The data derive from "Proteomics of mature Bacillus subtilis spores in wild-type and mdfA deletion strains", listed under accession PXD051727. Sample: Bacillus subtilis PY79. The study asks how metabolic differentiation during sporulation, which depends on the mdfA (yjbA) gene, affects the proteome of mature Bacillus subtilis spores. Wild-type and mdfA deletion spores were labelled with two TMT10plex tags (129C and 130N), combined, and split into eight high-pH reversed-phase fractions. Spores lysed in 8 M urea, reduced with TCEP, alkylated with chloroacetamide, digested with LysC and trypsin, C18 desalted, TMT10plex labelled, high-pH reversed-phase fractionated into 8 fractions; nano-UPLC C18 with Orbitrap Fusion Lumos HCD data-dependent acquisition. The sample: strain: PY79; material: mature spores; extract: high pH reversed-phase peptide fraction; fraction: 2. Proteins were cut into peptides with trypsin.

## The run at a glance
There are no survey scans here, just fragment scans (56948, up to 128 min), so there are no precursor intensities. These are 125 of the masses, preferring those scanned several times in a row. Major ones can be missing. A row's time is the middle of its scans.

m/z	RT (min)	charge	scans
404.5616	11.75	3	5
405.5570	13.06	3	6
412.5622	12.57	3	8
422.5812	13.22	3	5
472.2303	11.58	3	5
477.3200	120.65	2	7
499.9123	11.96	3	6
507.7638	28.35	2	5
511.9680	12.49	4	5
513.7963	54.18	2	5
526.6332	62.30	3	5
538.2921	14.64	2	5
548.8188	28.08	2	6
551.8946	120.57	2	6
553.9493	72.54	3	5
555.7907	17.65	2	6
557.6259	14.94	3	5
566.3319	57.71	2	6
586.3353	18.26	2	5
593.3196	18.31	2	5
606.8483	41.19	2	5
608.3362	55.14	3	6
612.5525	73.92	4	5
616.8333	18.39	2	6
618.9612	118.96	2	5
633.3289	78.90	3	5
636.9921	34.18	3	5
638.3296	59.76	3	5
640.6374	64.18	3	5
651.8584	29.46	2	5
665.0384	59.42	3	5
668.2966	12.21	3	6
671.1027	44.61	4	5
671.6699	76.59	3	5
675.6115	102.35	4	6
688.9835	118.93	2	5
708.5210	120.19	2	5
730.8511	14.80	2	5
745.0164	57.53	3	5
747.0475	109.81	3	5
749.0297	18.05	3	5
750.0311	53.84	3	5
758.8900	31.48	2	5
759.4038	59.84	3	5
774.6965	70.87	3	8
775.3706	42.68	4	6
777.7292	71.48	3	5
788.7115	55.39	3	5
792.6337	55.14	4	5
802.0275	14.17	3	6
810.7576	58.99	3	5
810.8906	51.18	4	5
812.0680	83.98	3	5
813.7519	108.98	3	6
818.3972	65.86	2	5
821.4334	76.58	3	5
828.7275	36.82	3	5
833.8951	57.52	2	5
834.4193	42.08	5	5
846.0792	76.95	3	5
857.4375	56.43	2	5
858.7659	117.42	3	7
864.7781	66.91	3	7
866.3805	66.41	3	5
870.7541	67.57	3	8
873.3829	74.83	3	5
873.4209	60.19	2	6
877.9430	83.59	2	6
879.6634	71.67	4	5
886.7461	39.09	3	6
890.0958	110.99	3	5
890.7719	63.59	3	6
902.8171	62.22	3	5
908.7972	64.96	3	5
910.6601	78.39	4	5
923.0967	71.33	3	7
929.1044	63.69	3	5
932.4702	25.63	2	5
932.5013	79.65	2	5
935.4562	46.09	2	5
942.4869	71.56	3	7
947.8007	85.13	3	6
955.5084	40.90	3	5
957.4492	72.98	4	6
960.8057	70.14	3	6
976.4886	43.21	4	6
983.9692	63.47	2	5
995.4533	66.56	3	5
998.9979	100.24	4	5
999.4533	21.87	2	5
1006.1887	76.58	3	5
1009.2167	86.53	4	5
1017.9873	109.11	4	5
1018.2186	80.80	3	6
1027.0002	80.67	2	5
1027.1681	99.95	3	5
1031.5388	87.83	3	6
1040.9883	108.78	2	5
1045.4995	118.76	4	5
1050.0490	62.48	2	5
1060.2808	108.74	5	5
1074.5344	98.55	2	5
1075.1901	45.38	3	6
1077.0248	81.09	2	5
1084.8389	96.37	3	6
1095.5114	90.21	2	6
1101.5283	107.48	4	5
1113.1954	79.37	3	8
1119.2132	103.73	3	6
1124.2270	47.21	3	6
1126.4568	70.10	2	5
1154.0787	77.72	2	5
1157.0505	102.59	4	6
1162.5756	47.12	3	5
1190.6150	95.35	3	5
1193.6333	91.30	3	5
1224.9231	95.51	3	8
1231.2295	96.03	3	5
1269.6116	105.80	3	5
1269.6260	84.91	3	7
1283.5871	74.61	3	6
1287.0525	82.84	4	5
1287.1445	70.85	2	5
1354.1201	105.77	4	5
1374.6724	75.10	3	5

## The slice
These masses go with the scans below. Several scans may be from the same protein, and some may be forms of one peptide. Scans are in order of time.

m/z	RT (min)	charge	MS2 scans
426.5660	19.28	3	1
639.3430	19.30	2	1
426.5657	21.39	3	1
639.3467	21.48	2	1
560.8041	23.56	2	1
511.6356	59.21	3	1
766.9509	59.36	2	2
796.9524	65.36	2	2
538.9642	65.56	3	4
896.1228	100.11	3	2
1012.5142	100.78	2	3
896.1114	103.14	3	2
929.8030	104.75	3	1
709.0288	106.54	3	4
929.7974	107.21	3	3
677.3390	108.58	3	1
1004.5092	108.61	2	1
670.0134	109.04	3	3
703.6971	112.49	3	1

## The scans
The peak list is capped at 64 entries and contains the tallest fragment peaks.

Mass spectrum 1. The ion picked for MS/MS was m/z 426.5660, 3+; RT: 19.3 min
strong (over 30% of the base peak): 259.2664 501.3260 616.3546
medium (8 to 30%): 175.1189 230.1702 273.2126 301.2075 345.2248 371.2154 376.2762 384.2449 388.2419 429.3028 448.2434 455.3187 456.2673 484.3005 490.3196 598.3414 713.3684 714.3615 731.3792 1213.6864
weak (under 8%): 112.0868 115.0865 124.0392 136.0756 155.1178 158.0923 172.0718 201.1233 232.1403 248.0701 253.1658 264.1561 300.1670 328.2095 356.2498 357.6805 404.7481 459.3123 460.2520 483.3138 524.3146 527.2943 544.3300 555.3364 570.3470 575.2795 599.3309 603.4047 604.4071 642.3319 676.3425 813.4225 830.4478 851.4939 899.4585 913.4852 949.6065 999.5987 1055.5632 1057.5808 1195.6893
Matched peaks: y1 175.1189 | y3 388.2419 | y4 501.3260 | y5 616.3546 | y6 731.3792 | y7 830.4478 | b1 301.2075 | b2 448.2434 | y1-NH3 158.0923 | y3-NH3 371.2154 | y4-H2O 483.3138 | y4-NH3 484.3005 | y5-H2O 598.3414 | y5-NH3 599.3309 | y5-NH3^2+ 300.1670 | y6-H2O 713.3684 | y6-NH3^2+ 357.6805 | y7-NH3 813.4225 | y8-CH4SO 913.4852 | b2-CH4SO 384.2449 | a1 273.2126 | imm. R-NH3 112.0868 | intact tag 230.1702
Top hit: (tmt)-AM(ox)VN(deam)DIGRR (confidence 99%)
Protein: Translation initiation factor IF-2 (infB, P17889)

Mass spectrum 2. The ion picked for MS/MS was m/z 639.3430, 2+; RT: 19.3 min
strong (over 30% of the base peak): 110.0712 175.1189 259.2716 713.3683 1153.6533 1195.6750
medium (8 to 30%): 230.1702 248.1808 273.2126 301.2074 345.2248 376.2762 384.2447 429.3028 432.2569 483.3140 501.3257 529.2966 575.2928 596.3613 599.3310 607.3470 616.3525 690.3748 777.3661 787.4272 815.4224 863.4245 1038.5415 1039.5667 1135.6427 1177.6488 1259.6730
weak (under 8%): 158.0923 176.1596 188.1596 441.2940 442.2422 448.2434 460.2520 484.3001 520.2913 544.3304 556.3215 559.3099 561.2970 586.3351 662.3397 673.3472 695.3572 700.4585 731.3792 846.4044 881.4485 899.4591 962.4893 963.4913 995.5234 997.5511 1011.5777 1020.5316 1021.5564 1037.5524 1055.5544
The same neutral mass as scan 1, in a different charge state and at about the same time. The peaks in common include that scan's b1, b2, y1, y4, y5 and y6.
Matched peaks: y1 175.1189 | y4 501.3257 | y5 616.3525 | y6 731.3792 | b1 301.2074 | b2 448.2434 | b4 662.3397 | b5 777.3661 | y1-NH3 158.0923 | y4-H2O 483.3140 | y4-NH3 484.3001 | y5-NH3 599.3310 | y6-H2O 713.3683 | b2-CH4SO 384.2447 | b3-H2O 529.2966 | b8-CH4SO 1039.5667 | a1 273.2126 | parent-CH4SO^2+ 607.3470 | DIGR internal 442.2422 | intact tag 230.1702
Top hit: (tmt)-AM(ox)VN(deam)DIGRR (confidence 95%)
Protein: Translation initiation factor IF-2 (infB, P17889)

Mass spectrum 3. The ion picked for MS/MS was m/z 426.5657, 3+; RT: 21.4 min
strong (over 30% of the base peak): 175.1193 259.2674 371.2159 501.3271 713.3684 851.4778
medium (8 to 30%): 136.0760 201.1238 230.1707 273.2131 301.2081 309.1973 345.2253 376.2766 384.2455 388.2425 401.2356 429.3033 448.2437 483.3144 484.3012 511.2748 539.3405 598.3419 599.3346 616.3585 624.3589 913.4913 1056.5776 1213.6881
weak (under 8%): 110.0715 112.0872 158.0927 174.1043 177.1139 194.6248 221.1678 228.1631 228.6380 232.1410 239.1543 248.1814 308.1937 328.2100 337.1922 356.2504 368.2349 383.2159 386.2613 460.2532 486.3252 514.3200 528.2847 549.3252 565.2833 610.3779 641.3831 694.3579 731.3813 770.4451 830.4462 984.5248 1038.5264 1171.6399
Same precursor as scan 1, but 2 min later. Shared peaks include scan 1's b1, b2, y1, y3, y4, y5, y6 and y7.
Matched peaks: y1 175.1193 | y3 388.2425 | y3^2+ 194.6248 | y4 501.3271 | y5 616.3585 | y6 731.3813 | y7 830.4462 | b1 301.2081 | b2 448.2437 | y1-NH3 158.0927 | y3-NH3 371.2159 | y4-H2O 483.3144 | y4-NH3 484.3012 | y5-H2O 598.3419 | y6-H2O 713.3684 | y8-CH4SO 913.4913 | b2-CH4SO 384.2455 | a1 273.2131 | imm. R-NH3 112.0872 | intact tag 230.1707
Top hit: (tmt)-AM(ox)VN(deam)DIGRR (confidence 98%)
Protein: Translation initiation factor IF-2 (infB, P17889)

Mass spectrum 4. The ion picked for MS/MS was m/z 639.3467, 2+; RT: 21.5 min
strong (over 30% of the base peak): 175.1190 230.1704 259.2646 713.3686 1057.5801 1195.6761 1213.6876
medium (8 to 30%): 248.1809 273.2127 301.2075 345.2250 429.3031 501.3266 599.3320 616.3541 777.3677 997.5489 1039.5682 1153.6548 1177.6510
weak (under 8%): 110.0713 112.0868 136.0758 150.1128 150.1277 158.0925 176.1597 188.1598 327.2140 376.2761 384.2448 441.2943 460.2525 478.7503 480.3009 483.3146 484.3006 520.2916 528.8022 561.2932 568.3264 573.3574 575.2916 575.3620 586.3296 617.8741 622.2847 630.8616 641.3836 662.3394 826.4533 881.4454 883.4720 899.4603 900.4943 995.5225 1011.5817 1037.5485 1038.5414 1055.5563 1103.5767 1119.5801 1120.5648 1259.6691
Matched peaks: y1 175.1190 | y4 501.3266 | y5 616.3541 | b1 301.2075 | b4 662.3394 | b5 777.3677 | b8 1103.5767 | y1-NH3 158.0925 | y4-H2O 483.3146 | y4-NH3 484.3006 | y5-NH3 599.3320 | y6-H2O 713.3686 | b2-CH4SO 384.2448 | b6-CH4SO 826.4533 | b7-CH4SO 883.4720 | a1 273.2127 | IGR internal 327.2140 | imm. R-NH3 112.0868 | intact tag 230.1704
Top hit: (tmt)-AM(ox)VN(deam)DIGRR (confidence 30%)
Protein: Translation initiation factor IF-2 (infB, P17889), if the peptide is right

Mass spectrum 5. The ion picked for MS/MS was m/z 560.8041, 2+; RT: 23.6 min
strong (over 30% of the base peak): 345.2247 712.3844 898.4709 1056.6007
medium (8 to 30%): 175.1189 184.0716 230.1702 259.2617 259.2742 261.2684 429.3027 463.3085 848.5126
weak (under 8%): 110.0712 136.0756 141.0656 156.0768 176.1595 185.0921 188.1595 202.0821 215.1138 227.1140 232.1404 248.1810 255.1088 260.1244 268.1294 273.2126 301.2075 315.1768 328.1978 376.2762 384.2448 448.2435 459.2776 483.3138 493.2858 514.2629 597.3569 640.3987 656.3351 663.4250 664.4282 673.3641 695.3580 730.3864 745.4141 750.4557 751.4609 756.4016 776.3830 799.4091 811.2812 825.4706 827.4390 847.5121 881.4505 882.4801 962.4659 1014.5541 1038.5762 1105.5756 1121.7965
Relative to scan 2, this peptide measures about 157.08 Da lighter. Shared peaks include that scan's b1, b2 and y1.
Matched peaks: y1 175.1189 | y2 232.1404 | y3 345.2247 | y6 673.3641 | b1 301.2075 | b2 448.2435 | b5 776.3830 | y2-NH3 215.1138 | y3-NH3 328.1978 | y6-NH3 656.3351 | y7-CH4SO 756.4016 | b2-CH4SO 384.2448 | b3-CH4SO 483.3138 | b4-CH4SO 597.3569 | b5-CH4SO 712.3844 | b6-CH4SO 825.4706 | a1 273.2126 | intact tag 230.1702
Top hit: (tmt)-AM(ox)VNDIGR (confidence 99%)
Protein: Translation initiation factor IF-2 (infB, P17889)

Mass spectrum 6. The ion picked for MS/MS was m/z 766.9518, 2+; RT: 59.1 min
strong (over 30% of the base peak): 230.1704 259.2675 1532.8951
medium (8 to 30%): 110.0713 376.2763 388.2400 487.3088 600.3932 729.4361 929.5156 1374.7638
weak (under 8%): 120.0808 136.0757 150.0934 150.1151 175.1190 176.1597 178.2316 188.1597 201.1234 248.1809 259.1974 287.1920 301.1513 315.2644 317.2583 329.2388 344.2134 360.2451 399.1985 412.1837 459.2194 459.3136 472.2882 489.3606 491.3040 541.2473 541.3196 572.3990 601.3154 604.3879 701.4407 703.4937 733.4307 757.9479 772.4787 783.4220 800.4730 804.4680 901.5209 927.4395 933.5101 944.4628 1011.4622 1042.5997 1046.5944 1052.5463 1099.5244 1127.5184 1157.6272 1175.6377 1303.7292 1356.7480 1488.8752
Matched peaks: y1 376.2763 | y2 491.3040 | y3 604.3879 | y4 733.4307 | y5 804.4680 | y6 933.5101 | y7 1046.5944 | b1 287.1920 | b2 388.2400 | b3 487.3088 | b4 600.3932 | b5 729.4361 | b6 800.4730 | b7 929.5156 | b8 1042.5997 | b9 1157.6272 | a1 259.1974 | a2 360.2451 | a3 459.3136 | a4 572.3990 | a5 701.4407 | a6 772.4787 | a7 901.5209 | parent-H2O^2+ 757.9479 | parent 1532.8951 | intact tag 230.1704
Top hit: (tmt)-GTVIEAELDK(tmt) (confidence 99%)
Protein: Translation initiation factor IF-2 (infB, P17889)

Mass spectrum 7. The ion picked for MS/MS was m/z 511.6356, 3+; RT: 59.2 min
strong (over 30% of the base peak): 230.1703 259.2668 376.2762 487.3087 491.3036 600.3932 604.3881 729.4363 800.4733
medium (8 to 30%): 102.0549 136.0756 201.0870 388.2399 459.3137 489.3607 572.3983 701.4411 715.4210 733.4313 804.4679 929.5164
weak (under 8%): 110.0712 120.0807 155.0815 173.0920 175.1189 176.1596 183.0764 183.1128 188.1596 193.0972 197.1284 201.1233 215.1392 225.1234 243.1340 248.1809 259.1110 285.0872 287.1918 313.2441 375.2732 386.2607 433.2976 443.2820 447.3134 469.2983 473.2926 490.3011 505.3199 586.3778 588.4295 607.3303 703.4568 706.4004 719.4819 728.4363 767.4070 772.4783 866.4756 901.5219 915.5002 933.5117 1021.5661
The same neutral mass as scan 6, in a different charge state and at about the same time. Shared peaks include scan 6's b6, b7, y1, y2, y3, y4, y5 and y6.
Matched peaks: y1 376.2762 | y2 491.3036 | y3 604.3881 | y4 733.4313 | y5 804.4679 | y6 933.5117 | b1 287.1918 | b2 388.2399 | b3 487.3087 | b4 600.3932 | b5 729.4363 | b6 800.4733 | b7 929.5164 | y2-H2O 473.2926 | y3-H2O 586.3778 | y4-H2O 715.4210 | y6-H2O 915.5002 | b3-H2O 469.2983 | a3 459.3137 | a4 572.3983 | a5 701.4411 | a6 772.4783 | a7 901.5219 | EA-CO internal 173.0920 | EA-H2O internal 183.0764 | TV-H2O internal 183.1128 | EA internal 201.0870 | TV internal 201.1233 | IE-CO internal 215.1392 | IE-H2O internal 225.1234 | IE internal 243.1340 | imm. E 102.0549 | intact tag 230.1703
Top hit: (tmt)-GTVIEAELDK(tmt) (confidence 99%)
Protein: Translation initiation factor IF-2 (infB, P17889)

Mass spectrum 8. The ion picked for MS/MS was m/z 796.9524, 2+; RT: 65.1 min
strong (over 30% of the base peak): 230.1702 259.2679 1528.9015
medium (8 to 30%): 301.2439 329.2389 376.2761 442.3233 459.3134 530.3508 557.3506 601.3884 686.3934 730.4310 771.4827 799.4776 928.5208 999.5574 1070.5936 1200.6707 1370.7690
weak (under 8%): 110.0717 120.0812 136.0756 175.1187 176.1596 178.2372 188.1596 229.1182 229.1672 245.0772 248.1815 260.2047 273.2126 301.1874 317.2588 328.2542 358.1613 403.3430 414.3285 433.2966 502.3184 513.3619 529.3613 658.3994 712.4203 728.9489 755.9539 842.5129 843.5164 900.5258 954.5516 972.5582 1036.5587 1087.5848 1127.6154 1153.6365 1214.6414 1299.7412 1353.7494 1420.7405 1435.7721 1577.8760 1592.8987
Matched peaks: y1 376.2761 | y7 1036.5587 | b1 329.2389 | b2 442.3233 | b3 557.3506 | b4 686.3934 | b5 799.4776 | b6 928.5208 | b7 999.5574 | b8 1070.5936 | y2-CH4SO 459.3134 | y3-CH4SO 530.3508 | y4-CH4SO 601.3884 | y5-CH4SO 730.4310 | y6-CH4SO 843.5164 | y7-CH4SO 972.5582 | y8-CH4SO 1087.5848 | y9-CH4SO 1200.6707 | b9-CH4SO 1153.6365 | a1 301.2439 | a2 414.3285 | a4 658.3994 | a5 771.4827 | a6 900.5258 | parent 1592.8987 | IDE internal 358.1613 | intact tag 230.1702
Top hit: (tmt)-VIDEIEAAM(ox)K(tmt) (confidence 99%)
Protein: Translation initiation factor IF-2 (infB, P17889)

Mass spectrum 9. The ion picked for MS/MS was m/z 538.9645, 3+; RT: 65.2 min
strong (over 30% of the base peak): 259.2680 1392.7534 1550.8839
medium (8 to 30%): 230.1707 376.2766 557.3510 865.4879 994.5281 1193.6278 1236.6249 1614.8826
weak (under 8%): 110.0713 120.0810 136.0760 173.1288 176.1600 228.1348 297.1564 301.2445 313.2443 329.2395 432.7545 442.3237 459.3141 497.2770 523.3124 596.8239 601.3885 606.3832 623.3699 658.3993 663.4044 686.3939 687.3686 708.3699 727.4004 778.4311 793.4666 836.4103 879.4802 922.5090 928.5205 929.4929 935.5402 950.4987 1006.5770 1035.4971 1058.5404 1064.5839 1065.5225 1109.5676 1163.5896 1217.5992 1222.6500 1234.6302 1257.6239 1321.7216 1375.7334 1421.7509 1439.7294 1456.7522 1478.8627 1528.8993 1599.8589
Matched peaks: y1 376.2766 | y2 523.3124 | y6 929.4929 | y7 1058.5404 | b1 329.2395 | b2 442.3237 | b3 557.3510 | b4 686.3939 | b6 950.4987 | y2-CH4SO 459.3141 | y4-CH4SO 601.3885 | y8-CH4SO 1109.5676 | y9-CH4SO 1222.6500 | a1 301.2445 | a4 658.3993 | a6 922.5090 | parent 1614.8826 | intact tag 230.1707
Top hit: (tmt)-VIDEIEAAM(ox)K(tmt), carrying a sodium ion in place of a proton (+21.982 Da) at an undetermined site (confidence 40%)
Protein: Translation initiation factor IF-2 (infB, P17889), if the peptide is right

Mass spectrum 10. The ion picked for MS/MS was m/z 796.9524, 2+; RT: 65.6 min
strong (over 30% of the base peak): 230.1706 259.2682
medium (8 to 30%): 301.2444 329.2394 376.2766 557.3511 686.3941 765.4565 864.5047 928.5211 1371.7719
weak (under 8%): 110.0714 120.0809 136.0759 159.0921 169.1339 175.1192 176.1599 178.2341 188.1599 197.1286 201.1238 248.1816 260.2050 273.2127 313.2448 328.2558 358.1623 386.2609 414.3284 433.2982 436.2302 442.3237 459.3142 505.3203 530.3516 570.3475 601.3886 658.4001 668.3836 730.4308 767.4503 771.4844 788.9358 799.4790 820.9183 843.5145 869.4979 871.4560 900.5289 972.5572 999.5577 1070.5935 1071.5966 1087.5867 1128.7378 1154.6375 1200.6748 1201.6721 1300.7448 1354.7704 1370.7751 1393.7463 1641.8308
Same precursor as scan 8. Shared peaks include scan 8's b2, b3, b4, b5, b6, b7, b8 and y1.
Matched peaks: y1 376.2766 | b1 329.2394 | b2 442.3237 | b3 557.3511 | b4 686.3941 | b5 799.4790 | b6 928.5211 | b7 999.5577 | b8 1070.5935 | y2-CH4SO 459.3142 | y3-CH4SO 530.3516 | y4-CH4SO 601.3886 | y5-CH4SO 730.4308 | y6-CH4SO 843.5145 | y7-CH4SO 972.5572 | y8-CH4SO 1087.5867 | y9-CH4SO 1200.6748 | b4-H2O 668.3836 | a1 301.2444 | a2 414.3284 | a4 658.4001 | a5 771.4844 | a6 900.5289 | IDE internal 358.1623 | intact tag 230.1706 | b8 iso1 1071.5966
Top hit: (tmt)-VIDEIEAAM(ox)K(tmt) (confidence 99%)
Protein: Translation initiation factor IF-2 (infB, P17889)

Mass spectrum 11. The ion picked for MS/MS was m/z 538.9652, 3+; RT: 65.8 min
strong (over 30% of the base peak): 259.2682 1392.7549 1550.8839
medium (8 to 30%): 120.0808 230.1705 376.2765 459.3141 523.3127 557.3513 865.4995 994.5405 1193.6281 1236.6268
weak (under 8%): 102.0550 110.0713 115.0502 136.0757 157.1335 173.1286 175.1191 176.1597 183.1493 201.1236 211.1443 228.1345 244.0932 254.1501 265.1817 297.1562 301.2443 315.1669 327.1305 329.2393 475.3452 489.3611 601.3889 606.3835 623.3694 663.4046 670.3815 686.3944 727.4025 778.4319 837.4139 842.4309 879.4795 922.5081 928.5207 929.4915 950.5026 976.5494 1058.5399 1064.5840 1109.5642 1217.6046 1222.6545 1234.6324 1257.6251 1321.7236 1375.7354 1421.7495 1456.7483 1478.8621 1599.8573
Matched peaks: y1 376.2765 | y2 523.3127 | y6 929.4915 | y7 1058.5399 | b1 329.2393 | b3 557.3513 | b4 686.3944 | b6 950.5026 | y2-CH4SO 459.3141 | y4-CH4SO 601.3889 | y6-CH4SO 865.4995 | y7-CH4SO 994.5405 | y8-CH4SO 1109.5642 | y9-CH4SO 1222.6545 | a1 301.2443 | a6 922.5081 | imm. E 102.0550 | intact tag 230.1705
Top hit: (tmt)-VIDEIEAAM(ox)K(tmt), carrying a sodium ion in place of a proton (+21.982 Da) at an undetermined site (confidence 40%)
Protein: Translation initiation factor IF-2 (infB, P17889), if the peptide is right

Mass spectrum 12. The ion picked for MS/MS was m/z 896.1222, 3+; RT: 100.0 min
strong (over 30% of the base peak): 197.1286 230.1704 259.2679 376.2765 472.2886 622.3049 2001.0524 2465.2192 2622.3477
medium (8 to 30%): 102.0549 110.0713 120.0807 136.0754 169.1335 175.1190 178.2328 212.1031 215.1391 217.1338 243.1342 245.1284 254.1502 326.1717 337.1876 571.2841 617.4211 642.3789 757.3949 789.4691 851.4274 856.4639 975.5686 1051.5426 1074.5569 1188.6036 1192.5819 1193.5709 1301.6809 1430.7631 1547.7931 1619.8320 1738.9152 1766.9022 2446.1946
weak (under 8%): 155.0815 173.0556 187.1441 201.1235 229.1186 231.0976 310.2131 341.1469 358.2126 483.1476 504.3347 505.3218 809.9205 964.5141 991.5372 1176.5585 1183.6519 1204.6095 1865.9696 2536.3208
Matched peaks: y1 175.1190 | b3 622.3049 | b8 1192.5819 | b11 1547.7931 | b12^2+ 809.9205 | y9-CH4SO 1074.5569 | imm. E 102.0549 | imm. F 120.0807 | imm. Y 136.0754 | intact tag 230.1704
Top hit: (tmt)-YNDIREGDILEAFVM(ox)QEIER with an M+1 precursor (confidence 50%)
Protein: Translation initiation factor IF-2 (infB, P17889), if the peptide is right

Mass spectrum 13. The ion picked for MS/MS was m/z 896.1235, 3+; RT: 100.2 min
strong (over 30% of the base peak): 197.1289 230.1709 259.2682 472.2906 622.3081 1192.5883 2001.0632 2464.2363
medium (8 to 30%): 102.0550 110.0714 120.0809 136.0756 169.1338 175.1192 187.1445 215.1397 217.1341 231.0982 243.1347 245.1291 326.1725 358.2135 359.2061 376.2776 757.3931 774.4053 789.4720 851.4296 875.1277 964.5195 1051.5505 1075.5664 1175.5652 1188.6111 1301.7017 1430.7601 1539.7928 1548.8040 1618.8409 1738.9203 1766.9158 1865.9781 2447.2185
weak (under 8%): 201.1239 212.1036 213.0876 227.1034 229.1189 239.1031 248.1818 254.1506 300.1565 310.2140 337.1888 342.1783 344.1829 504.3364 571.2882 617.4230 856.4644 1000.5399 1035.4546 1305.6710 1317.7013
Matched peaks: y1 175.1192 | b3 622.3081 | b8 1192.5883 | b9 1305.6710 | b11^2+ 774.4053 | b12 1618.8409 | y6-CH4SO 757.3931 | y7-CH4SO 856.4644 | b8-NH3 1175.5652 | imm. E 102.0550 | imm. F 120.0809 | imm. Y 136.0756 | intact tag 230.1709
Top hit: (tmt)-YNDIREGDILEAFVM(ox)QEIER with an M+1 precursor (confidence 65%)
Protein: Translation initiation factor IF-2 (infB, P17889), if the peptide is right

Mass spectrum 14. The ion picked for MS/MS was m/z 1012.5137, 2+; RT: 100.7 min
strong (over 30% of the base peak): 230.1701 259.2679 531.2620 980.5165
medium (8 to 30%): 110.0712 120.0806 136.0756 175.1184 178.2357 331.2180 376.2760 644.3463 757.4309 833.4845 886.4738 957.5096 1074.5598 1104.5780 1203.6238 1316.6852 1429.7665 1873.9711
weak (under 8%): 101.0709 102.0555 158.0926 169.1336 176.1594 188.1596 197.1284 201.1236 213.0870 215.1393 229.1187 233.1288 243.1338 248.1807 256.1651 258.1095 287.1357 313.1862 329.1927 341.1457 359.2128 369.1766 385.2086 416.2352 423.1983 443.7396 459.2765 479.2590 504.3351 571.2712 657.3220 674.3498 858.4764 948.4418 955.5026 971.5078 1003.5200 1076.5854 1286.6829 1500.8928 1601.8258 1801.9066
Matched peaks: y1 175.1184 | y5 674.3498 | b1 359.2128 | b2 416.2352 | b3 531.2620 | b4 644.3463 | b5 757.4309 | b6 886.4738 | b7 957.5096 | b8 1104.5780 | y1-NH3 158.0926 | y2-NH3 287.1357 | y5-NH3 657.3220 | y8-CH4SO 1003.5200 | y9-CH4SO 1074.5598 | y11-CH4SO 1316.6852 | y12-CH4SO 1429.7665 | y14-CH4SO 1601.8258 | b10-CH4SO 1286.6829 | a1 331.2180 | a6 858.4764 | a8 1076.5854 | parent-CH4SO^2+ 980.5165 | imm. Q 101.0709 | imm. E 102.0555 | imm. F 120.0806 | intact tag 230.1701
Top hit: (tmt)-EGDILEAFVM(ox)QEIER (confidence 99%)
Protein: Translation initiation factor IF-2 (infB, P17889)

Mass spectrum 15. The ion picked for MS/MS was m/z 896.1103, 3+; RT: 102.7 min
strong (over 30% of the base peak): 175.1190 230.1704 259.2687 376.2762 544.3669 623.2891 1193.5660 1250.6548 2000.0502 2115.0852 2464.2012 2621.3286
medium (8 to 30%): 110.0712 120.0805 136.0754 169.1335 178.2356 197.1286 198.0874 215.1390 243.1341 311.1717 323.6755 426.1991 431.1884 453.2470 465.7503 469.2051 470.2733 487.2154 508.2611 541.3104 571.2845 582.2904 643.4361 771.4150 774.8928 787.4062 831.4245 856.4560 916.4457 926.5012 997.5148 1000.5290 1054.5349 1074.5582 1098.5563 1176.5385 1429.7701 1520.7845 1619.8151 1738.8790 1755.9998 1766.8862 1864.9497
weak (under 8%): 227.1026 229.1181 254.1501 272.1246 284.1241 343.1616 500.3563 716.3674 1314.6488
Against scan 14, the neutral mass is about 662.30 Da heavier. The peaks in common include scan 14's y1. Shifted by that mass: that scan's b3 to 1193.5660 (b8 here), b7 to 1619.8151 (b12 here), b8 to 1766.8862 (b13 here).
Matched peaks: y1 175.1190 | b2 508.2611 | b3 623.2891 | b8 1193.5660 | b11^2+ 774.8928 | b12 1619.8151 | b13 1766.8862 | y7-CH4SO 856.4560 | y9-CH4SO 1074.5582 | y12-CH4SO 1429.7701 | y17-CH4SO 2000.0502 | y18-CH4SO 2115.0852 | b8-NH3 1176.5385 | a13 1738.8790 | imm. F 120.0805 | imm. Y 136.0754 | intact tag 230.1704
Top hit: (tmt)-YN(deam)DIREGDILEAFVM(ox)QEIER (confidence 70%)
Protein: Translation initiation factor IF-2 (infB, P17889), if the peptide is right

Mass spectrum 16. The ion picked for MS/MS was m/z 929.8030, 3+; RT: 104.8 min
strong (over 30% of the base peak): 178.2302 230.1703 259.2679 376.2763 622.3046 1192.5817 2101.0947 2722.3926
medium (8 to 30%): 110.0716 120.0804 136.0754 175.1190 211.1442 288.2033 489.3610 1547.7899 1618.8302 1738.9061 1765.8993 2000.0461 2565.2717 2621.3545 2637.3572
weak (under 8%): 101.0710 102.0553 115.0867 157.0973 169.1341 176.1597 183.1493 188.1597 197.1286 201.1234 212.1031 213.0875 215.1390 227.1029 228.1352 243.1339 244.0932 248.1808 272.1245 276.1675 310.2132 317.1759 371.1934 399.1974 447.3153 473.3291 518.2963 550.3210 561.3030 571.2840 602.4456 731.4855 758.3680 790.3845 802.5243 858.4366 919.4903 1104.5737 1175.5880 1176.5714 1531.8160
Matched peaks: y2 276.1675 | y4 518.2963 | b3 622.3046 | b8 1192.5817 | b11 1547.7899 | b12 1618.8302 | b13 1765.8993 | y1-H2O 102.0553 | y6-NH3 758.3680 | y7-CH4SO 858.4366 | y9-CH4SO 1104.5737 | y18-CH4SO 2101.0947 | QEI internal 371.1934 | imm. Q 101.0710 | imm. F 120.0804 | imm. Y 136.0754 | intact tag 230.1703
Top hit: (tmt)-YNDIREGDILEAFVM(ox)QEIERT with an M+1 precursor (confidence 85%)
Protein: Translation initiation factor IF-2 (infB, P17889)

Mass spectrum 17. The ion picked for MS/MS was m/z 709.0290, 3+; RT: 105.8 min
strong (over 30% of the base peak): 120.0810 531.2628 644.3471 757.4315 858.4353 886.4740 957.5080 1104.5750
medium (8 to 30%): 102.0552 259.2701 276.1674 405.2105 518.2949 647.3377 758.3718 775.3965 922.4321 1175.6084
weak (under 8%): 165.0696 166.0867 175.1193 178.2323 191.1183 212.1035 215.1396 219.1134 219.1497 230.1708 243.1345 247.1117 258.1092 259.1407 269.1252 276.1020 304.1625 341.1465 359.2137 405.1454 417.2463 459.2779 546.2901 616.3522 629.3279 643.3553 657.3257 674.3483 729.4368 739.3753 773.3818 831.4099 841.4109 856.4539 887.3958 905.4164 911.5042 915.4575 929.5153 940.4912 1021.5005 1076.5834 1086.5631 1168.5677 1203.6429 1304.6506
Relative to scan 14, this peptide measures about 101.05 Da heavier. The peaks in common include that scan's b1, b3, b4, b5, b6, b7 and b8. Shifted by that mass: scan 14's y1 to 276.1674 (y2 here), y5 to 775.3965 (y6 here).
Matched peaks: y2 276.1674 | y3 405.2105 | y4 518.2949 | y5 647.3377 | y6 775.3965 | y7 922.4321 | y8 1021.5005 | y9 1168.5677 | b1 359.2137 | b3 531.2628 | b4 644.3471 | b5 757.4315 | b6 886.4740 | b7 957.5080 | b8 1104.5750 | b9 1203.6429 | y1-H2O 102.0552 | y2-NH3 259.1407 | y5-H2O 629.3279 | y6-NH3 758.3718 | y7-CH4SO 858.4353 | y10-CH4SO 1175.6084 | y11-CH4SO 1304.6506 | b8-H2O 1086.5631 | a4 616.3522 | a5 729.4368 | a7 929.5153 | a8 1076.5834 | AF-CO internal 191.1183 | LE-CO internal 215.1396 | AF internal 219.1134 | LE internal 243.1345 | VM(ox) internal 247.1117 | QE internal 258.1092 | M(ox)Q internal 276.1020 | M(ox)QE internal 405.1454 | imm. F 120.0810 | intact tag 230.1708
Top hit: (tmt)-EGDILEAFVM(ox)QEIERT (confidence 99%)
Protein: Translation initiation factor IF-2 (infB, P17889)

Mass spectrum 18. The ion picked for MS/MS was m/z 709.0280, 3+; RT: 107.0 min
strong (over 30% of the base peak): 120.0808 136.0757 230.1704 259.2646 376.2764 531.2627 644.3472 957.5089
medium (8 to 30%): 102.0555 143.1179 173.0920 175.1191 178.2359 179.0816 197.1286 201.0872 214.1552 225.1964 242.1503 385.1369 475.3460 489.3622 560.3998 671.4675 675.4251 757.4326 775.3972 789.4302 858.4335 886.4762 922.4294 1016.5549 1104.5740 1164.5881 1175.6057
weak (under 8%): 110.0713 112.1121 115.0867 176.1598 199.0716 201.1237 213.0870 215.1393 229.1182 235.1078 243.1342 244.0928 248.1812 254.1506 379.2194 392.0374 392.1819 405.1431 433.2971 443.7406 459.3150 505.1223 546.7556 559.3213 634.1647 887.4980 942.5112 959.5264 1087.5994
The same precursor as scan 17. Recurring here: that scan's b3, b4, b5, b6, b7, b8, y6 and y7.
Matched peaks: y6 775.3972 | y7 922.4294 | b3 531.2627 | b4 644.3472 | b5 757.4326 | b6 886.4762 | b7 957.5089 | b8 1104.5740 | y1-H2O 102.0555 | y7-CH4SO 858.4335 | y10-CH4SO 1175.6057 | M(ox)QE internal 405.1431 | imm. F 120.0808 | intact tag 230.1704
Top hit: (tmt)-EGDILEAFVM(ox)QEIERT (confidence 99%)
Protein: Translation initiation factor IF-2 (infB, P17889)

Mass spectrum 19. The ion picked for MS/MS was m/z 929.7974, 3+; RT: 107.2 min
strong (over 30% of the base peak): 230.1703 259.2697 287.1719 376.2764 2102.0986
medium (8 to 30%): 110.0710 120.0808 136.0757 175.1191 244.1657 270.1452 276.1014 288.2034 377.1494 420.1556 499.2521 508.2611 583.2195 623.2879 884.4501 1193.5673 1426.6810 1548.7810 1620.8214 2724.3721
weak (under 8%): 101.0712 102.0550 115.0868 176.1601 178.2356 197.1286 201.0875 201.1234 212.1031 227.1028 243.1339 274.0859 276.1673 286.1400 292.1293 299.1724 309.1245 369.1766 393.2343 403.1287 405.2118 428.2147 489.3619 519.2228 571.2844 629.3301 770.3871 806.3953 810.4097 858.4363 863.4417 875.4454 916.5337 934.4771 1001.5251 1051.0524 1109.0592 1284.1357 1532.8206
Compared with scan 17, the neutral mass is about 662.31 Da heavier. Recurring here: that scan's y2 and y3. Moved by the same mass: scan 17's b3 to 1193.5673 (b8 here), b6 to 1548.7810 (b11 here).
Matched peaks: y2 276.1673 | y3 405.2118 | b1 393.2343 | b2 508.2611 | b3 623.2879 | b8 1193.5673 | b11 1548.7810 | b12^2+ 810.4097 | y1-H2O 102.0550 | y5-H2O 629.3301 | y7-CH4SO 858.4363 | b5-NH3 875.4454 | imm. Q 101.0712 | imm. F 120.0808 | imm. Y 136.0757 | intact tag 230.1703
Top hit: (tmt)-YN(deam)DIREGDILEAFVM(ox)QEIERT (confidence 90%)
Protein: Translation initiation factor IF-2 (infB, P17889)

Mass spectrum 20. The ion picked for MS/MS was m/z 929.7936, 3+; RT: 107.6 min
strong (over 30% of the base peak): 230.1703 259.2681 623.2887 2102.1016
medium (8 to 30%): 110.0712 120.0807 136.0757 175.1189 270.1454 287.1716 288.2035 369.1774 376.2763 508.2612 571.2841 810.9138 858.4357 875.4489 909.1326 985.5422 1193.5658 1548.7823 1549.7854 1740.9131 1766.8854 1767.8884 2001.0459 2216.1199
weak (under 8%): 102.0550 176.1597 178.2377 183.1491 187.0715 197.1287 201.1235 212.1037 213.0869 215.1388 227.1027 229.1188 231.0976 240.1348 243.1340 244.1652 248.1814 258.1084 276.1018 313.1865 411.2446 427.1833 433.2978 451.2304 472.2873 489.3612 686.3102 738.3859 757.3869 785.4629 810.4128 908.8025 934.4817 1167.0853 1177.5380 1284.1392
Same precursor as scan 19 and at about the same time. Shared peaks include that scan's b2, b3, b8, b11 and b12^2+.
Matched peaks: b2 508.2612 | b3 623.2887 | b8 1193.5658 | b11 1548.7823 | b12^2+ 810.4128 | b13 1766.8854 | y1-H2O 102.0550 | y6-H2O 757.3869 | y7-CH4SO 858.4357 | y19-CH4SO 2216.1199 | b5-NH3 875.4489 | imm. F 120.0807 | imm. Y 136.0757 | intact tag 230.1703 | b11 iso1 1549.7854 | b13 iso1 1767.8884
Top hit: (tmt)-YN(deam)DIREGDILEAFVM(ox)QEIERT (confidence 70%)
Protein: Translation initiation factor IF-2 (infB, P17889), if the peptide is right

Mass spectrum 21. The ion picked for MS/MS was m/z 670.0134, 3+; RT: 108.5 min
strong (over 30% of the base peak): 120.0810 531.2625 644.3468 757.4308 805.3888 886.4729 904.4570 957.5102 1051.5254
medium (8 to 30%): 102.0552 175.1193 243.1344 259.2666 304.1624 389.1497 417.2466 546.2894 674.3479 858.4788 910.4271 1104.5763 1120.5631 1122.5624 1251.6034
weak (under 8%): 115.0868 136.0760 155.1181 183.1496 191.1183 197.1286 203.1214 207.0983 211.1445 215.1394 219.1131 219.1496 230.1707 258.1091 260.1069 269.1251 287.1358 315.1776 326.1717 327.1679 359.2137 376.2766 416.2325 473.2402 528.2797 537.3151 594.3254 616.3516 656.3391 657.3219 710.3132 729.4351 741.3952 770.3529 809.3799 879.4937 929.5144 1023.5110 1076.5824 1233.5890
Relative to scan 14, this peptide measures about 15.99 Da lighter. Recurring here: scan 14's b3, b4, b5, b6, b7, b8, y1 and y5.
Matched peaks: y1 175.1193 | y2 304.1624 | y3 417.2466 | y4 546.2894 | y5 674.3479 | y6 805.3888 | y7 904.4570 | y8 1051.5254 | y9 1122.5624 | y10 1251.6034 | b1 359.2137 | b2 416.2325 | b3 531.2625 | b4 644.3468 | b5 757.4308 | b6 886.4729 | b7 957.5102 | b8 1104.5763 | y2-NH3 287.1358 | y4-H2O 528.2797 | y5-H2O 656.3391 | y5-NH3 657.3219 | y10-H2O 1233.5890 | a4 616.3516 | a5 729.4351 | a6 858.4788 | a7 929.5144 | a8 1076.5824 | AF-CO internal 191.1183 | LE-CO internal 215.1394 | AF internal 219.1131 | LE internal 243.1344 | QE internal 258.1091 | MQ internal 260.1069 | MQE internal 389.1497 | imm. E 102.0552 | imm. F 120.0810 | intact tag 230.1707
Top hit: (tmt)-EGDILEAFVMQEIER (confidence 99%)
Protein: Translation initiation factor IF-2 (infB, P17889)

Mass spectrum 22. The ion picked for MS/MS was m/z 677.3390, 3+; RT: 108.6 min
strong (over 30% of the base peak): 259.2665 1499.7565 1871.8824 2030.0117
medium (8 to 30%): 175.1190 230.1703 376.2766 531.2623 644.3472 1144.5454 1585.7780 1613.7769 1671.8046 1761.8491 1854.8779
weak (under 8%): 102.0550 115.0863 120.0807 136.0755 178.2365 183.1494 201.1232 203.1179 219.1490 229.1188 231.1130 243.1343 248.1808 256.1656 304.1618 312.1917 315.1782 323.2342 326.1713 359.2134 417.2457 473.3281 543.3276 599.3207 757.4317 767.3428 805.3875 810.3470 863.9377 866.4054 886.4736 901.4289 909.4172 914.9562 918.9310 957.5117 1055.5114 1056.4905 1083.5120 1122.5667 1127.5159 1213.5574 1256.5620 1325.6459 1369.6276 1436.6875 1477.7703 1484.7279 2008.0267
Matched peaks: nothing assigned
Top hit: not identified

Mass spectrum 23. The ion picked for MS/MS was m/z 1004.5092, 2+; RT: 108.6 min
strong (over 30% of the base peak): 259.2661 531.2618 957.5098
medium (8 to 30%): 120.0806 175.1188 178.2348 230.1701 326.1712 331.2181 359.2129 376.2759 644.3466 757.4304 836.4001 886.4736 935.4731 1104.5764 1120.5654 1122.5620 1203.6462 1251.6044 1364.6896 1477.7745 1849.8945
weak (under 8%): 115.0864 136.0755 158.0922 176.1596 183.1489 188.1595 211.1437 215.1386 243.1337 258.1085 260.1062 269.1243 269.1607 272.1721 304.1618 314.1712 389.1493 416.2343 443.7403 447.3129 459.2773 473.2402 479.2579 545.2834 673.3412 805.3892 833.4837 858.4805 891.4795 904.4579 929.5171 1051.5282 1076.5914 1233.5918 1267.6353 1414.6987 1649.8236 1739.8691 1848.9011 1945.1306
Same neutral mass as scan 21, in a different charge state and at about the same time. Shared peaks include scan 21's b8, y1, y2, y6, y7, y8, y9 and y10.
Matched peaks: y1 175.1188 | y2 304.1618 | y6 805.3892 | y7 904.4579 | y8 1051.5282 | y9 1122.5620 | y10 1251.6044 | y11 1364.6896 | y12 1477.7745 | y14 1649.8236 | b1 359.2129 | b2 416.2343 | b3 531.2618 | b4 644.3466 | b5 757.4304 | b6 886.4736 | b7 957.5098 | b8 1104.5764 | b9 1203.6462 | y1-NH3 158.0922 | y10-H2O 1233.5918 | a1 331.2181 | a6 858.4805 | a7 929.5171 | LE-CO internal 215.1386 | LE internal 243.1337 | QE internal 258.1085 | MQ internal 260.1062 | LEA internal 314.1712 | MQE internal 389.1493 | imm. F 120.0806 | intact tag 230.1701
Top hit: (tmt)-EGDILEAFVMQEIER (confidence 90%)
Protein: Translation initiation factor IF-2 (infB, P17889)

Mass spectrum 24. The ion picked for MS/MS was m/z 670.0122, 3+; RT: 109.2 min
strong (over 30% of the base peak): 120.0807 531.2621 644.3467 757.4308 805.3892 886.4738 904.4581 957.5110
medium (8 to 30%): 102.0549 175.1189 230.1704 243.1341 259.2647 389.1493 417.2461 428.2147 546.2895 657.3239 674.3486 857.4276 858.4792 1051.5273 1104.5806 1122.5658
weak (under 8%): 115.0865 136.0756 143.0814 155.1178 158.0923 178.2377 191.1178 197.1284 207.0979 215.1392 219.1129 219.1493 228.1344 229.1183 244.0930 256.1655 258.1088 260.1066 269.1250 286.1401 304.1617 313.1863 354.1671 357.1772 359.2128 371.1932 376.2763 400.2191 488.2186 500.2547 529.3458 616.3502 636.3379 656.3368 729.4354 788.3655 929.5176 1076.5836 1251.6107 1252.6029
Same precursor as scan 21. Shared peaks include scan 21's y3, y4, y5, y6, y7, y8, y9 and y10.
Matched peaks: y1 175.1189 | y2 304.1617 | y3 417.2461 | y4 546.2895 | y5 674.3486 | y6 805.3892 | y7 904.4581 | y8 1051.5273 | y9 1122.5658 | y10 1251.6107 | b1 359.2128 | b3 531.2621 | b4 644.3467 | b5 757.4308 | b6 886.4738 | b7 957.5110 | b8 1104.5806 | y1-NH3 158.0923 | y3-NH3 400.2191 | y5-H2O 656.3368 | y5-NH3 657.3239 | y6-NH3 788.3655 | a4 616.3502 | a5 729.4354 | a6 858.4792 | a7 929.5176 | a8 1076.5836 | AF-CO internal 191.1178 | LE-CO internal 215.1392 | AF internal 219.1129 | DI internal 229.1183 | LE internal 243.1341 | QE internal 258.1088 | MQ internal 260.1066 | GDI internal 286.1401 | QEI internal 371.1932 | MQE internal 389.1493 | VMQE internal 488.2186 | imm. E 102.0549 | imm. F 120.0807 | intact tag 230.1704
Top hit: (tmt)-EGDILEAFVMQEIER (confidence 99%)
Protein: Translation initiation factor IF-2 (infB, P17889)

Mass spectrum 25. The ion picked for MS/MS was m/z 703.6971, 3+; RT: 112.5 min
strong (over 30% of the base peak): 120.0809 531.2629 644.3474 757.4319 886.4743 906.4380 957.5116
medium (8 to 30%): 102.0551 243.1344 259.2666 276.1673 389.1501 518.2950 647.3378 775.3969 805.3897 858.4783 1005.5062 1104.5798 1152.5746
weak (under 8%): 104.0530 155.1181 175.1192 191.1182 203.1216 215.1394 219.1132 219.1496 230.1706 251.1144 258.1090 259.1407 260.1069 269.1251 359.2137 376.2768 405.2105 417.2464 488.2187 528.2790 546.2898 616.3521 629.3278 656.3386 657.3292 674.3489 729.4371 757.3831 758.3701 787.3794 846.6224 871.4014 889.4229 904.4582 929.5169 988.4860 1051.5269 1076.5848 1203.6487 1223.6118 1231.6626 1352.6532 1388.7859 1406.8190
Relative to scan 18, the neutral mass is about 15.99 Da lighter. Shared peaks include that scan's b3, b4, b5, b6, b7, b8 and y6. Moved by the same mass: that scan's y7 to 906.4380.
Matched peaks: y2 276.1673 | y3 405.2105 | y4 518.2950 | y5 647.3378 | y6 775.3969 | y7 906.4380 | y8 1005.5062 | y9 1152.5746 | y10 1223.6118 | y11 1352.6532 | b1 359.2137 | b3 531.2629 | b4 644.3474 | b5 757.4319 | b6 886.4743 | b7 957.5116 | b8 1104.5798 | b9 1203.6487 | y1-H2O 102.0551 | y2-NH3 259.1407 | y5-H2O 629.3278 | y6-H2O 757.3831 | y6-NH3 758.3701 | y8-NH3 988.4860 | a4 616.3521 | a5 729.4371 | a6 858.4783 | a7 929.5169 | a8 1076.5848 | AF-CO internal 191.1182 | LE-CO internal 215.1394 | AF internal 219.1132 | LE internal 243.1344 | QE internal 258.1090 | MQ internal 260.1069 | MQE internal 389.1501 | VMQE internal 488.2187 | EIER internal 528.2790 | imm. M 104.0530 | imm. F 120.0809 | intact tag 230.1706
Top hit: (tmt)-EGDILEAFVMQEIERT (confidence 99%)
Protein: Translation initiation factor IF-2 (infB, P17889)

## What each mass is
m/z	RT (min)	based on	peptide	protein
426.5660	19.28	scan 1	(tmt)-AM(ox)VN(deam)DIGRR	infB
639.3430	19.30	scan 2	(tmt)-AM(ox)VN(deam)DIGRR	infB
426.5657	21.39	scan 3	(tmt)-AM(ox)VN(deam)DIGRR	infB
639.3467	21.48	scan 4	(tmt)-AM(ox)VN(deam)DIGRR (only a guess)	infB, if the peptide is right
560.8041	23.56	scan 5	(tmt)-AM(ox)VNDIGR	infB
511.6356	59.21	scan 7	(tmt)-GTVIEAELDK(tmt)	infB
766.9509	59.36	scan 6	(tmt)-GTVIEAELDK(tmt)	infB
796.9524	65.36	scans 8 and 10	(tmt)-VIDEIEAAM(ox)K(tmt)	infB
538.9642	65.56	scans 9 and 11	(tmt)-VIDEIEAAM(ox)K(tmt) plus a sodium ion in place of a proton (+21.982 Da), site not determined (only a guess)	infB, if the peptide is right
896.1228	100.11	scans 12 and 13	(tmt)-YNDIREGDILEAFVM(ox)QEIER with an M+1 precursor (uncertain)	infB, if the peptide is right
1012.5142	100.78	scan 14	(tmt)-EGDILEAFVM(ox)QEIER	infB
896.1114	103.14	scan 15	(tmt)-YN(deam)DIREGDILEAFVM(ox)QEIER (uncertain)	infB, if the peptide is right
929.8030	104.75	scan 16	(tmt)-YNDIREGDILEAFVM(ox)QEIERT with an M+1 precursor	infB
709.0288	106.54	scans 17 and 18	(tmt)-EGDILEAFVM(ox)QEIERT	infB
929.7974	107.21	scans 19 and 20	(tmt)-YN(deam)DIREGDILEAFVM(ox)QEIERT	infB
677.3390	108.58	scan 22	no label	-
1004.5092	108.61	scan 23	(tmt)-EGDILEAFVMQEIER	infB
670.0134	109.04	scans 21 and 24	(tmt)-EGDILEAFVMQEIER	infB
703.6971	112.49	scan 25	(tmt)-EGDILEAFVMQEIERT	infB

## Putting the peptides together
- Scans 1, 2, 3, 5, 6, 7, 8, 10, 14, 16, 17, 18, 19, 21, 23, 24 and 25: 7 peptides of Translation initiation factor IF-2 (infB, P17889). These scans cover residues 395-404, 436-444, 602-611 and 696-716 of its 716 residues. Scans 4, 9, 11, 12, 13, 15 and 20 may belong here too.